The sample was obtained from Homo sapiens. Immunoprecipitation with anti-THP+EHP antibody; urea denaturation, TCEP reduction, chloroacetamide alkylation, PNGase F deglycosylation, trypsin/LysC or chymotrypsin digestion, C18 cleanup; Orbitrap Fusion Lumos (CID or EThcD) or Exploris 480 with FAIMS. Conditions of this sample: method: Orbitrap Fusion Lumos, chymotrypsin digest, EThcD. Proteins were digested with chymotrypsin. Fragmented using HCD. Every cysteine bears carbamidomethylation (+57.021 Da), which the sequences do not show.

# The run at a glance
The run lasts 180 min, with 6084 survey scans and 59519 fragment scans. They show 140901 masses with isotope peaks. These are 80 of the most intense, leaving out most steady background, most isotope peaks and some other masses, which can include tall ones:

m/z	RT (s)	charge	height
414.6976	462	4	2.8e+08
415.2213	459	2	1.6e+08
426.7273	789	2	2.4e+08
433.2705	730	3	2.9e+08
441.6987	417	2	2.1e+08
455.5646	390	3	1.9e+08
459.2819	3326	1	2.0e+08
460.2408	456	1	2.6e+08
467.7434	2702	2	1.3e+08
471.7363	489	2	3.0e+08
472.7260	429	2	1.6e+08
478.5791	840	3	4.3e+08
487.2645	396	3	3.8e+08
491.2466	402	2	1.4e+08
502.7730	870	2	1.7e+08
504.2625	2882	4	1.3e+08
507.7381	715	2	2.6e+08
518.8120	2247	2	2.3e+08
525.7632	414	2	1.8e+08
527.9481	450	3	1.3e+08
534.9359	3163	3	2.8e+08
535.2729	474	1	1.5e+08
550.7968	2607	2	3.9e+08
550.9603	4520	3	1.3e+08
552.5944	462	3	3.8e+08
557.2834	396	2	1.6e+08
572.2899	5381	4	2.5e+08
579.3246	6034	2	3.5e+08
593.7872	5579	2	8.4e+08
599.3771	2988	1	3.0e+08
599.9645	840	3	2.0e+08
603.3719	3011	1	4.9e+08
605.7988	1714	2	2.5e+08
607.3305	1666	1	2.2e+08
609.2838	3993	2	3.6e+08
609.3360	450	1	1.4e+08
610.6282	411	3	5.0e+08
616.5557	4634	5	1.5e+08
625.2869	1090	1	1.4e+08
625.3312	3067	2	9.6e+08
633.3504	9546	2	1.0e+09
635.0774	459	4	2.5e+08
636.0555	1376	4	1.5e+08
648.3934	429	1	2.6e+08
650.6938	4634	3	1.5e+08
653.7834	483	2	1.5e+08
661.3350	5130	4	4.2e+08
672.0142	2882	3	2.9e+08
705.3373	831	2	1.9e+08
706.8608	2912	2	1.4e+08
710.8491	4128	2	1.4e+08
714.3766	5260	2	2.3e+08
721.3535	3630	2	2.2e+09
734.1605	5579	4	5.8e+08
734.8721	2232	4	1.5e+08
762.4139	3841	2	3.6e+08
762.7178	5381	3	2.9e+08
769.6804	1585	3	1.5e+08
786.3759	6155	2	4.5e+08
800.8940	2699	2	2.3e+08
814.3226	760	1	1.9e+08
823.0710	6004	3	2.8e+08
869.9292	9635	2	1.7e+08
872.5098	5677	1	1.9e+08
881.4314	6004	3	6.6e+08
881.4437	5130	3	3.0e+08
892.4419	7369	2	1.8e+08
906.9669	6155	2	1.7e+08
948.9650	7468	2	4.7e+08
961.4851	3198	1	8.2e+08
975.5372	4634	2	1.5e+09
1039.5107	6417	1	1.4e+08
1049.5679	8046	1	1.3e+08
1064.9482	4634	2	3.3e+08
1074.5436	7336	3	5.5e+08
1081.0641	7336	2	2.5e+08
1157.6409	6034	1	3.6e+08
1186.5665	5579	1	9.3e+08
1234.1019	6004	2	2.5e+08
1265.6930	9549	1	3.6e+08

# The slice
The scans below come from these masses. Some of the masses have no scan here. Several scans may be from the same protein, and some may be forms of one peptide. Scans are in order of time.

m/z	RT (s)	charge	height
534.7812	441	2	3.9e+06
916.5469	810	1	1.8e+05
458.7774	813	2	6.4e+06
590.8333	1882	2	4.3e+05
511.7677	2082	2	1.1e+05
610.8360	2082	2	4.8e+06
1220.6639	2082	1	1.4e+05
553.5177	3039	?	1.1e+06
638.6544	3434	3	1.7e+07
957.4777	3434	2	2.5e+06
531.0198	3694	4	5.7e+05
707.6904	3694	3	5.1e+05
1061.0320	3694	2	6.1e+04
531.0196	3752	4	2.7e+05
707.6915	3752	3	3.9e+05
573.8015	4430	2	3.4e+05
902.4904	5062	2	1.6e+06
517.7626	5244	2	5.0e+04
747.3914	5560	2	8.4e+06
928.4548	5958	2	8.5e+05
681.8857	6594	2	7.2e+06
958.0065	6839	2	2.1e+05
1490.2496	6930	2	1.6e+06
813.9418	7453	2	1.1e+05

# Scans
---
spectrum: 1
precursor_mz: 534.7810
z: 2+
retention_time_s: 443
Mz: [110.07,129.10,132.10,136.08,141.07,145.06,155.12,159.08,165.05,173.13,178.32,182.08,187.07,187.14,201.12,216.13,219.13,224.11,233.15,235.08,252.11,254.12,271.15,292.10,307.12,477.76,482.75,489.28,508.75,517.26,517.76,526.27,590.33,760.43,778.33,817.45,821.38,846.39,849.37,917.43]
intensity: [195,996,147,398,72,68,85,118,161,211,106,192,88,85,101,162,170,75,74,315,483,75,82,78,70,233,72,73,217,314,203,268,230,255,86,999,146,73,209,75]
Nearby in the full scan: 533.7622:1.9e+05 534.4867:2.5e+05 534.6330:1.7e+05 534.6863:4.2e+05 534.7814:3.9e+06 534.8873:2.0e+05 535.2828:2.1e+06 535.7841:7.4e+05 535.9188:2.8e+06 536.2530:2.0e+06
ID: NHGGITGSRGL (99%)
Peak annotations: 110.07 Imm-H | 132.10 y1 | 141.07 int(TG-H2O) | 145.06 int(GS) | 159.08 int(TG) | 224.11 a2 | 235.08 b2-NH3 | 252.11 b2 | 292.10 b3-NH3 | 477.76 y10++ | 489.28 y5 | 526.27 p-NH3++ | 590.33 y6 | 760.43 y8 | 817.45 y9

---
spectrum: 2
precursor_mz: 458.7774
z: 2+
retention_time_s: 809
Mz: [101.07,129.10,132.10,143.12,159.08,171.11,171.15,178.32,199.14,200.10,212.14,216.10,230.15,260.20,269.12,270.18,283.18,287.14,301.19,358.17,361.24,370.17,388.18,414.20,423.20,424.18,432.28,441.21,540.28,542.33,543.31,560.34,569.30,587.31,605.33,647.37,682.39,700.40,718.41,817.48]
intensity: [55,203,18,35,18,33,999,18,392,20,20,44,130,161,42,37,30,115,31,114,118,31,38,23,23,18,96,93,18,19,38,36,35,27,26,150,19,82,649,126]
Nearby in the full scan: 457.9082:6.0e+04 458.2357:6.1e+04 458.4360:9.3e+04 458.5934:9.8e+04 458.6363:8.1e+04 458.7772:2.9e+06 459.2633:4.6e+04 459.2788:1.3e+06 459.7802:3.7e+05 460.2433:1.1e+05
ID: VVASQATKL (99%)
Peak annotations: 101.07 Imm-Q | 132.10 y1 | 143.12 int(VA-CO) | 159.08 int(AS) | 171.11 int(VA) | 171.15 a2 | 199.14 b2 | 200.10 int(QA) | 212.14 int(TK-H2O) | 216.10 int(SQ) | 230.15 int(TK) | 260.20 y2 | 269.12 int(ASQ-H2O) | 270.18 b3 | 283.18 int(ATK-H2O) | 287.14 int(ASQ) | 301.19 int(ATK) | 358.17 int(ASQA) | 361.24 y3 | 388.18 int(SQAT) | 432.28 y4 | 542.33 y5-H2O | 543.31 y5-NH3 | 560.34 y5 | 647.37 y6 | 700.40 y7-H2O | 718.41 y7 | 817.48 y8

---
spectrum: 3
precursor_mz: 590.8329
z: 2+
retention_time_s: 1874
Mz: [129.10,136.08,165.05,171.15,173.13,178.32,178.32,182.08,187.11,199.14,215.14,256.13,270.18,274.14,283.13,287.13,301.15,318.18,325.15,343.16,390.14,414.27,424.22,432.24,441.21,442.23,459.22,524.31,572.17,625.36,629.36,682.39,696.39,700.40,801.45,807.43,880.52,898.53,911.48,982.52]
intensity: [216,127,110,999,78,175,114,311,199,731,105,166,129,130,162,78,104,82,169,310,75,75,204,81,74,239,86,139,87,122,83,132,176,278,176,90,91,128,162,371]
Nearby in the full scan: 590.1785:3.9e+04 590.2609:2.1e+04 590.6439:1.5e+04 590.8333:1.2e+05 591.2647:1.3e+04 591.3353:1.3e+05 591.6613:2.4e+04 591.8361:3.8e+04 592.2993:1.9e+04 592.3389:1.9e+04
Compared with scan 2, the neutral mass is about 264.11 Da heavier. Recurring here: that scan's b2 and b3. Moved by the same mass: that scan's y2 to 524.31 (y4 here), y3 to 625.36 (y5 here), y4 to 696.39 (y6 here), y6 to 911.48 (y8 here), y7 to 982.52 (y9 here).
ID: VVASQATKLTY (99%)
Peak annotations: 136.08 Imm-Y | 171.15 a2 | 182.08 y1 | 199.14 b2 | 215.14 int(LT) | 270.18 b3 | 283.13 y2 | 287.13 int(ASQ) | 414.27 int(ATKL) | 524.31 y4 | 625.36 y5 | 696.39 y6 | 807.43 y7-NH3 | 880.52 b9-H2O | 898.53 b9 | 911.48 y8 | 982.52 y9

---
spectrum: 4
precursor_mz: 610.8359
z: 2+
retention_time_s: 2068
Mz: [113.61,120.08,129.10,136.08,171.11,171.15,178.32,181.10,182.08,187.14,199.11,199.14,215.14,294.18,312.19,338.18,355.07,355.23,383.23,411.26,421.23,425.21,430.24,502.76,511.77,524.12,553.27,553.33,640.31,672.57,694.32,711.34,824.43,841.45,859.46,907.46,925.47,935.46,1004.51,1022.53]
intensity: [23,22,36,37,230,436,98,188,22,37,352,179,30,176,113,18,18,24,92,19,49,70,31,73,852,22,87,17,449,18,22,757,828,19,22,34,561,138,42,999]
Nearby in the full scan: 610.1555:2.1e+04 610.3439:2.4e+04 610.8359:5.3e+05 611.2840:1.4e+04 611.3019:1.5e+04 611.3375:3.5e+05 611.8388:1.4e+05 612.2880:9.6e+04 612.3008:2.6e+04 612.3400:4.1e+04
ID: VVPTLASQSRY (99%)
Peak annotations: 136.08 Imm-Y | 171.11 int(PT-CO) | 171.15 a2 | 181.10 int(PT-H2O) | 182.08 y1 | 187.14 int(TL-CO) | 199.11 int(PT) | 199.14 b2 | 215.14 int(TL) | 294.18 int(PTL-H2O) | 312.19 int(PTL) | 338.18 y2 | 383.23 int(PTLA) | 411.26 int(VPTL) | 425.21 y3 | 502.76 y9-H2O++ | 511.77 y9++ | 553.27 y4 | 640.31 y5 | 694.32 y6-NH3 | 711.34 y6 | 824.43 y7 | 907.46 y8-H2O | 925.47 y8 | 1004.51 y9-H2O | 1022.53 y9

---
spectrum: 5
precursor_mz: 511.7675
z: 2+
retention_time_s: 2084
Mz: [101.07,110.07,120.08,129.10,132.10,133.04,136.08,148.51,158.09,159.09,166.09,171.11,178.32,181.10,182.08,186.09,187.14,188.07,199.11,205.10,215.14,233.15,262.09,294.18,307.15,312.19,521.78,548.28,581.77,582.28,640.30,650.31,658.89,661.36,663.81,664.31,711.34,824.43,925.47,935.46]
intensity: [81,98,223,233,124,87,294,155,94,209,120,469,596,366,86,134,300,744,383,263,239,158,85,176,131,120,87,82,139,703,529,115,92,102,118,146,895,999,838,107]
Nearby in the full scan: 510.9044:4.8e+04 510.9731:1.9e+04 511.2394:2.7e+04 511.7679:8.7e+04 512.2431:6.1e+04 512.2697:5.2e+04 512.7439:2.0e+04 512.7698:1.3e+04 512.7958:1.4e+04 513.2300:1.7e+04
Against scan 4, this peptide measures about 198.14 Da lighter. The two peak together, so the shorter may have broken off the longer in the ion source. Shared peaks include that scan's y1, y5, y6, y7 and y8.
ID: PTLASQSRY (99%)
Peak annotations: 101.07 Imm-Q | 136.08 Imm-Y | 171.11 a2 | 181.10 b2-H2O | 182.08 y1 | 187.14 int(TL-CO) | 199.11 b2 | 215.14 int(TL) | 294.18 b3-H2O | 312.19 b3 | 640.30 y5 | 711.34 y6 | 824.43 y7 | 925.47 y8

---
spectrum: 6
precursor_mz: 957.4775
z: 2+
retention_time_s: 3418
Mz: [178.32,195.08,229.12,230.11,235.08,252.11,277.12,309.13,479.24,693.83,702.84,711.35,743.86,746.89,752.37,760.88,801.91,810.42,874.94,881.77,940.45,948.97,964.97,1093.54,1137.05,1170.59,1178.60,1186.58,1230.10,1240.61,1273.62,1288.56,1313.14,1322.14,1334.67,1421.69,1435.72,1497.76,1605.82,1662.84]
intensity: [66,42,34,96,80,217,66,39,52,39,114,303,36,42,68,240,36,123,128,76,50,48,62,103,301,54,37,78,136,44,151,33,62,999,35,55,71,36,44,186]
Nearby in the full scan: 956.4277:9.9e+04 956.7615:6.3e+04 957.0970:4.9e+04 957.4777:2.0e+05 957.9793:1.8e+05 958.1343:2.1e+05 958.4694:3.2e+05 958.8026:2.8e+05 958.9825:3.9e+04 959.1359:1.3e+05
Relative to scan 1, this peptide measures about 845.39 Da heavier. Recurring here: scan 1's b2. Moved by the same mass: scan 1's y5 to 1334.67 (y13 here), y6 to 1435.72 (y14 here), y8 to 1605.82 (y16 here), y9 to 1662.84 (y17 here).
ID: NHGGITGSRGLQAGDVVEF (99%)
Peak annotations: 229.12 int(VE) | 235.08 b2-NH3 | 252.11 b2 | 277.12 y2-H2O | 309.13 b3 | 479.24 b5 | 702.84 b15-NH3++ | 711.35 b15++ | 752.37 b16-NH3++ | 760.88 b16++ | 801.91 b17-NH3++ | 810.42 b17++ | 874.94 b18++ | 948.97 p-NH3++ | 1178.60 b12 | 1334.67 y13 | 1421.69 b15 | 1435.72 y14 | 1605.82 y16 | 1662.84 y17

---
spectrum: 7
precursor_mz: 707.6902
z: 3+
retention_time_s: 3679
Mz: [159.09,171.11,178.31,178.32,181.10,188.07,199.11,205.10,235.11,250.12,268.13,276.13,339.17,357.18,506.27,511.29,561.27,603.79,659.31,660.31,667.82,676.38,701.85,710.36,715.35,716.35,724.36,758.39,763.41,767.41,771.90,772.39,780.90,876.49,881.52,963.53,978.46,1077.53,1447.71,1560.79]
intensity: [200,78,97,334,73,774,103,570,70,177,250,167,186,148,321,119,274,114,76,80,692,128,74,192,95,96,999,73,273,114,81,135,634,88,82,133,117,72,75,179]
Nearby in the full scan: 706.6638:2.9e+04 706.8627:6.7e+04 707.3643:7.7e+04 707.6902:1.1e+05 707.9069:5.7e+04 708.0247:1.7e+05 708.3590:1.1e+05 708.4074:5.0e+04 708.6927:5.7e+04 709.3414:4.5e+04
ID: KHTTCNHVVEQLLPTSAW (90%)
Peak annotations: 159.09 Imm-W | 171.11 int(PT-CO) | 181.10 int(PT-H2O) | 199.11 int(PT) | 205.10 y1 | 276.13 y2 | 339.17 int(VEQ-H2O) | 357.18 int(VEQ) | 561.27 y5 | 603.79 b10++ | 659.31 b11-NH3++ | 667.82 b11++ | 715.35 b12-H2O++ | 724.36 b12++ | 771.90 b13-H2O++ | 772.39 b13-NH3++ | 780.90 b13++ | 978.46 b8 | 1077.53 b9 | 1447.71 b12 | 1560.79 b13

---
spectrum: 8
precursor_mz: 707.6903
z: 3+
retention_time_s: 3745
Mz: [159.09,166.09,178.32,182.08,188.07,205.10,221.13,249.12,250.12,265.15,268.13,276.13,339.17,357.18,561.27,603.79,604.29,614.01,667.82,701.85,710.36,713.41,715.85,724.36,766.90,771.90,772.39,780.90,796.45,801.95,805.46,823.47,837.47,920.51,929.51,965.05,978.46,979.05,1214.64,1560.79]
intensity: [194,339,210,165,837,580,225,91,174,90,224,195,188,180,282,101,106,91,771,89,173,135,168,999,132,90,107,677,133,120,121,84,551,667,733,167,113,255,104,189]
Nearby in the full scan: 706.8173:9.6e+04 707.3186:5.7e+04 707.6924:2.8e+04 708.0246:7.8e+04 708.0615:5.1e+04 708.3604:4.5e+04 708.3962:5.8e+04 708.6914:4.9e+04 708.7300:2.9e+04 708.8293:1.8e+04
The same precursor as scan 7. Shared peaks include scan 7's b10++, b11++, b12++, b13, b13++, y1, y2 and y5.
ID: KHTTCNHVVEQLLPTSAW (90%)
Peak annotations: 159.09 Imm-W | 205.10 y1 | 276.13 y2 | 339.17 int(VEQ-H2O) | 357.18 int(VEQ) | 561.27 y5 | 603.79 b10++ | 604.29 b10++ isotope | 667.82 b11++ | 715.85 b12-NH3++ | 724.36 b12++ | 771.90 b13-H2O++ | 772.39 b13-NH3++ | 780.90 b13++ | 978.46 b8 | 1560.79 b13

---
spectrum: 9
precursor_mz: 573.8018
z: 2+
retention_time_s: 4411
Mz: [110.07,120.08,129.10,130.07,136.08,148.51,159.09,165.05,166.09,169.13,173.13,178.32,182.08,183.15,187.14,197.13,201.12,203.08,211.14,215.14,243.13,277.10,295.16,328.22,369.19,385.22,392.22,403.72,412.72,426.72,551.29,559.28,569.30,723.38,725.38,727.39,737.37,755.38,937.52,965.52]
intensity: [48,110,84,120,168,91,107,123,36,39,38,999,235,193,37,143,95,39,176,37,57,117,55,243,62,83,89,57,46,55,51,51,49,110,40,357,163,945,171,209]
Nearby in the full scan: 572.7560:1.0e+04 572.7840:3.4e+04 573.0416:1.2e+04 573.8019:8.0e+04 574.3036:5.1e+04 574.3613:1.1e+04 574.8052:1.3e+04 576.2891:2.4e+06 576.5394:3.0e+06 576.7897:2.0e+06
ID: EVRPSWPLY (98%)
Peak annotations: 136.08 Imm-Y | 159.09 Imm-W | 182.08 y1 | 201.12 a2 | 295.16 y2 | 369.19 b6-H2O++ | 385.22 b3 | 392.22 y3 | 426.72 b7++ | 551.29 b5-H2O | 569.30 b5 | 727.39 a6 | 737.37 b6-H2O | 755.38 b6 | 937.52 a8 | 965.52 b8

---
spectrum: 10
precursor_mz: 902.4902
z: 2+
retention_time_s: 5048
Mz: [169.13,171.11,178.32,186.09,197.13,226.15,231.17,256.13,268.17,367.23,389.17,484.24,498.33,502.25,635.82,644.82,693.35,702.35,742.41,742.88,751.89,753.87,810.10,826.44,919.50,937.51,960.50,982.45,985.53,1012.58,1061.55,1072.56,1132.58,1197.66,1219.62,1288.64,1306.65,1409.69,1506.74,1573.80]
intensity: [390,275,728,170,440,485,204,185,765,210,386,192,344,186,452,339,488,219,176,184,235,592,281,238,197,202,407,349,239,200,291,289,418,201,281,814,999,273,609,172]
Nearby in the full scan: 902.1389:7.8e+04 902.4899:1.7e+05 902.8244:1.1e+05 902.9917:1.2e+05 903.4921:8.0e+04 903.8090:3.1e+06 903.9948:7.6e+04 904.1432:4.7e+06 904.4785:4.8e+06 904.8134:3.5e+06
ID: SSVDLSGSKVTASSPVAVL (99%)
Peak annotations: 169.13 int(PV-CO) | 171.11 int(VA) | 197.13 int(PV) | 231.17 y2 | 256.13 b3-H2O | 268.17 int(PVA) | 367.23 int(PVAV) | 389.17 b4 | 484.24 b5-H2O | 498.33 y5 | 502.25 b5 | 644.82 b14-H2O++ | 693.35 b15-H2O++ | 702.35 b15++ | 742.88 b16-H2O++ | 751.89 b16++ | 960.50 b10 | 1061.55 b11 | 1132.58 b12 | 1219.62 b13 | 1288.64 b14-H2O | 1306.65 b14 | 1573.80 b17

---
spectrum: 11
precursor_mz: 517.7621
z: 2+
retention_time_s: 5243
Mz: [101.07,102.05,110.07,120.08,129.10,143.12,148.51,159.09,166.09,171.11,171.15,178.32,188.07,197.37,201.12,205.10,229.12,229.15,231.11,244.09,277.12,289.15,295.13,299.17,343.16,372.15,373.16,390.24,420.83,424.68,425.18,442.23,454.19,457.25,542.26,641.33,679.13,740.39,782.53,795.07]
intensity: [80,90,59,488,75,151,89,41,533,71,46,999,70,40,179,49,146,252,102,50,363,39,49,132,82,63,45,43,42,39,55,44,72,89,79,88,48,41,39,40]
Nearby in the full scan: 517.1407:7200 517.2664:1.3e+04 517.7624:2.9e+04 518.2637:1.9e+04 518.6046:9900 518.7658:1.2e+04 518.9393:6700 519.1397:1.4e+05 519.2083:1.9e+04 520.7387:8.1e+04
ID: GLQAGDVVEF (99%)
Peak annotations: 101.07 Imm-Q | 102.05 Imm-E | 120.08 Imm-F | 143.12 a2 | 166.09 y1 | 171.11 b2 | 244.09 int(AGD) | 277.12 y2-H2O | 295.13 y2 | 299.17 b3 | 343.16 int(AGDV) | 372.15 int(QAGD) | 542.26 b6 | 641.33 b7 | 740.39 b8

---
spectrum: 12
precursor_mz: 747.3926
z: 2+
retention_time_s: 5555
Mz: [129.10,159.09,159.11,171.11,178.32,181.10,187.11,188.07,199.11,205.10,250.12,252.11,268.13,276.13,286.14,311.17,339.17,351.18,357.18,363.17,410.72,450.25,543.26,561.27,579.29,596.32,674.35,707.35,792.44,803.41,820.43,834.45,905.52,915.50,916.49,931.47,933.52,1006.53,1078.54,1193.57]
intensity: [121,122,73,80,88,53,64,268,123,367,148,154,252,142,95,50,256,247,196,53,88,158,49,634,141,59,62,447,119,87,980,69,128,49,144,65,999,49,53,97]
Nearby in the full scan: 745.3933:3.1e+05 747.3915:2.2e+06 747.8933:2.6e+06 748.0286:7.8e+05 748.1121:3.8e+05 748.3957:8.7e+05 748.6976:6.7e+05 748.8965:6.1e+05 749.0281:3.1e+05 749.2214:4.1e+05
Relative to scan 7, this peptide measures about 627.28 Da lighter. The peaks in common include that scan's y1, y2 and y5. Shifted by that mass, divided by the ion's charge: scan 7's b8 to 351.18 (b3 here), b9 to 450.25 (b4 here), b12 to 820.43 (b7 here), b12++ to 410.72 (b7++ here), b13 to 933.52 (b8 here).
ID: NHVVEQLLPTSAW (99%)
Peak annotations: 159.09 Imm-W | 171.11 int(PT-CO) | 181.10 int(PT-H2O) | 199.11 int(PT) | 205.10 y1 | 252.11 b2 | 268.13 int(PTS-H2O) | 276.13 y2 | 286.14 int(PTS) | 339.17 int(VEQ-H2O) | 351.18 b3 | 357.18 int(VEQ) | 363.17 y3 | 410.72 b7++ | 450.25 b4 | 543.26 y5-H2O | 561.27 y5 | 579.29 b5 | 674.35 y6 | 707.35 b6 | 792.44 a7 | 803.41 b7-NH3 | 820.43 b7 | 905.52 a8 | 916.49 b8-NH3 | 933.52 b8

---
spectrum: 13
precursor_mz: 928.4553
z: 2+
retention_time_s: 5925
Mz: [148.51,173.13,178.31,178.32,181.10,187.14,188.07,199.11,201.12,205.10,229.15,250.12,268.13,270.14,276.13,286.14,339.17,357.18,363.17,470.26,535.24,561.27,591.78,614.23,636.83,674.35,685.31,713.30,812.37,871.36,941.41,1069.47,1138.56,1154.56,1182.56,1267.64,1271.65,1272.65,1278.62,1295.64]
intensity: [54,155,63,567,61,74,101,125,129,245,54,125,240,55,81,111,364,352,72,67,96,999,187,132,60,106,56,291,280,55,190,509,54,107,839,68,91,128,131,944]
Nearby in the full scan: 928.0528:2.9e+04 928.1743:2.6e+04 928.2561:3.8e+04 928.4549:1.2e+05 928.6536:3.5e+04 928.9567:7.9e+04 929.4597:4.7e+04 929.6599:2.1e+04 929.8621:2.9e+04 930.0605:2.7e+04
Compared with scan 7, this peptide measures about 265.15 Da lighter. Shared peaks include that scan's y1, y2 and y5. Shifted by that mass, divided by the ion's charge: scan 7's b8 to 713.30 (b6 here), b9 to 812.37 (b7 here), b11++ to 535.24 (b9++ here), b12 to 1182.56 (b10 here), b12++ to 591.78 (b10++ here).
ID: TTCNHVVEQLLPTSAW (99%)
Peak annotations: 181.10 int(PT-H2O) | 199.11 int(PT) | 205.10 y1 | 268.13 int(PTS-H2O) | 276.13 y2 | 286.14 int(PTS) | 339.17 int(VEQ-H2O) | 357.18 int(VEQ) | 363.17 y3 | 470.26 int(VEQL) | 535.24 b9++ | 561.27 y5 | 591.78 b10++ | 614.23 b5 | 674.35 y6 | 685.31 a6 | 713.30 b6 | 812.37 b7 | 941.41 b8 | 1069.47 b9 | 1154.56 a10 | 1182.56 b10 | 1267.64 a11 | 1278.62 b11-NH3 | 1295.64 b11

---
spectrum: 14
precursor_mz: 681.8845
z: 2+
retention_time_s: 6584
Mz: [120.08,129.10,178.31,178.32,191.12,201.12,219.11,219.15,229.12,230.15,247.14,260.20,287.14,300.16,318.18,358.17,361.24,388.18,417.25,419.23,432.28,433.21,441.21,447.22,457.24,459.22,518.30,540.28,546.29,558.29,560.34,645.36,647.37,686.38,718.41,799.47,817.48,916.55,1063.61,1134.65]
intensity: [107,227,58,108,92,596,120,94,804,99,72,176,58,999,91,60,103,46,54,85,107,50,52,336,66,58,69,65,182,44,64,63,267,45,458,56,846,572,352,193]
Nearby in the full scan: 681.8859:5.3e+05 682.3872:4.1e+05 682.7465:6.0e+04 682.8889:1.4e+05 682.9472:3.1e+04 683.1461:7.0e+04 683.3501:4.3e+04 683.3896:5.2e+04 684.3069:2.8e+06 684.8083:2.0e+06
Against scan 2, the neutral mass is about 446.21 Da heavier. Recurring here: scan 2's y2, y3, y4, y5, y6, y7 and y8. Shifted by that mass: scan 2's b2 to 645.36 (b6 here).
ID: DLAFVVASQATKL (99%)
Peak annotations: 120.08 Imm-F | 191.12 int(AF-CO) | 201.12 a2 | 219.11 int(AF) | 219.15 int(FV-CO) | 229.12 b2 | 230.15 int(TK) | 247.14 int(FV) | 260.20 y2 | 287.14 int(ASQ) | 300.16 b3 | 318.18 int(AFV) | 358.17 int(ASQA) | 361.24 y3 | 388.18 int(SQAT) | 417.25 int(AFVV) | 419.23 a4 | 432.28 y4 | 447.22 b4 | 518.30 a5 | 546.29 b5 | 560.34 y5 | 645.36 b6 | 647.37 y6 | 718.41 y7 | 799.47 y8-H2O | 817.48 y8 | 916.55 y9 | 1063.61 y10 | 1134.65 y11

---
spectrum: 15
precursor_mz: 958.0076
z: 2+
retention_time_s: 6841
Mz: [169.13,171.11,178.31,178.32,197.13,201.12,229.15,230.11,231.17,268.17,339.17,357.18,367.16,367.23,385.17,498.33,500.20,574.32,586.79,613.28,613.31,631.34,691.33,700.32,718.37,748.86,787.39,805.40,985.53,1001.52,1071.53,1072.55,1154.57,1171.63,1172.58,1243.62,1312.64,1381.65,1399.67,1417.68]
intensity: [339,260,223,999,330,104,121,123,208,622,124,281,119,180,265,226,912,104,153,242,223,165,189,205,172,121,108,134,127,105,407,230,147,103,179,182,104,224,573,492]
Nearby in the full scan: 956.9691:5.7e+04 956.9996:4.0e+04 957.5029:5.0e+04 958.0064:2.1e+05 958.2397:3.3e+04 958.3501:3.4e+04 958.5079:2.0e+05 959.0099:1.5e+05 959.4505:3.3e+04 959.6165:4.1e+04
Against scan 10, the neutral mass is about 111.03 Da heavier. The peaks in common include that scan's y2 and y5. Moved by the same mass: scan 10's b4 to 500.20 (b5 here), b5 to 613.28 (b6 here), b10 to 1071.53 (b11 here), b11 to 1172.58 (b12 here), b12 to 1243.62 (b13 here).
ID: (pyro)-QSSVDLSGSKVTASSPVAVL (90%)
Peak annotations: 169.13 int(PV-CO) | 171.11 int(VA) | 197.13 int(PV) | 201.12 int(LS) | 231.17 y2 | 268.17 int(PVA) | 357.18 a4 | 367.16 b4-H2O | 367.23 int(PVAV) | 385.17 b4 | 498.33 y5 | 500.20 b5 | 586.79 b12++ | 613.28 b6 | 613.31 b13-H2O++ | 700.32 b7 | 748.86 b16-H2O++ | 1071.53 b11 | 1154.57 b12-H2O | 1172.58 b12 | 1243.62 b13 | 1312.64 b14-H2O | 1399.67 b15-H2O | 1417.68 b15

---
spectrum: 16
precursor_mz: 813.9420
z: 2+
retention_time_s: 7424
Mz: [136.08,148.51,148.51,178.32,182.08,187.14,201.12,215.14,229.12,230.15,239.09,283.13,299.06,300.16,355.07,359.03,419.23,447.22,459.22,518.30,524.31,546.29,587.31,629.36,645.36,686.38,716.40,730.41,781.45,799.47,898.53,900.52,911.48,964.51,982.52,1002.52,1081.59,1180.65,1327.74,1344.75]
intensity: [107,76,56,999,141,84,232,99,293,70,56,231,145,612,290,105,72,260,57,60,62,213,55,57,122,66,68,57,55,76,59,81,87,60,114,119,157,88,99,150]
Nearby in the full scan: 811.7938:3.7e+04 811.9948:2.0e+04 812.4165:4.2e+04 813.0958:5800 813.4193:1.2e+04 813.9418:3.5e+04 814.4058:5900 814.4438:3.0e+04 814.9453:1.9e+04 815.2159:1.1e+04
Compared with scan 14, this peptide measures about 264.12 Da heavier. The peaks in common include that scan's b2, b3, b4, b5 and b6. Moved by the same mass: that scan's y2 to 524.31 (y4 here), y6 to 911.48 (y8 here), y7 to 982.52 (y9 here), y8 to 1081.59 (y10 here), y9 to 1180.65 (y11 here).
ID: DLAFVVASQATKLTY (99%)
Peak annotations: 136.08 Imm-Y | 182.08 y1 | 187.14 int(LT-CO) | 201.12 a2 | 215.14 int(LT) | 229.12 b2 | 230.15 int(TK) | 283.13 y2 | 300.16 b3 | 419.23 a4 | 447.22 b4 | 518.30 a5 | 524.31 y4 | 546.29 b5 | 645.36 b6 | 716.40 b7 | 911.48 y8 | 964.51 y9-H2O | 982.52 y9 | 1002.52 b10 | 1081.59 y10 | 1180.65 y11 | 1344.75 b13

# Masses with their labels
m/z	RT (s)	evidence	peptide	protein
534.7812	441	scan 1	NHGGITGSRGL	FCGBP
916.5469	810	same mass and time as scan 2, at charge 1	VVASQATKL	FCGBP
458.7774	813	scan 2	VVASQATKL	FCGBP
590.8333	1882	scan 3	VVASQATKLTY	FCGBP
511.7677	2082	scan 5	PTLASQSRY	FCGBP
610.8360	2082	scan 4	VVPTLASQSRY	FCGBP
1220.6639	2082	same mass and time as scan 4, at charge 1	VVPTLASQSRY	FCGBP
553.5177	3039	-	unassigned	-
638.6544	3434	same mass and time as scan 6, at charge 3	NHGGITGSRGLQAGDVVEF	FCGBP
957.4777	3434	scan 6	NHGGITGSRGLQAGDVVEF	FCGBP
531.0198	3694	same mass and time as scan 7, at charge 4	KHTTCNHVVEQLLPTSAW	FCGBP
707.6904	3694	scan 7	KHTTCNHVVEQLLPTSAW	FCGBP
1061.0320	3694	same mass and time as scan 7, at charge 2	KHTTCNHVVEQLLPTSAW	FCGBP
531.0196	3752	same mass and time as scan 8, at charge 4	KHTTCNHVVEQLLPTSAW	FCGBP
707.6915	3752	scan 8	KHTTCNHVVEQLLPTSAW	FCGBP
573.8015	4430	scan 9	EVRPSWPLY	FCGBP
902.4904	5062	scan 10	SSVDLSGSKVTASSPVAVL	FCGBP
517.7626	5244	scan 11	GLQAGDVVEF	FCGBP
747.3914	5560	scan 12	NHVVEQLLPTSAW	FCGBP
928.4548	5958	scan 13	TTCNHVVEQLLPTSAW	FCGBP
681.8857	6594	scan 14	DLAFVVASQATKL	FCGBP
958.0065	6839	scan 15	(pyro)-QSSVDLSGSKVTASSPVAVL	FCGBP
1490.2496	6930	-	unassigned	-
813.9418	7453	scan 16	DLAFVVASQATKLTY	FCGBP

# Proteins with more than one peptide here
- Scans 1, 2, 3, 4, 5, 6, 7, 8, 9, 10, 11, 12, 13, 14, 15 and 16: 15 peptides of IgGFc-binding protein (FCGBP, Q9Y6R7). These scans cover residues 204-223, 231-248 and 253-306 of its 5405 residues.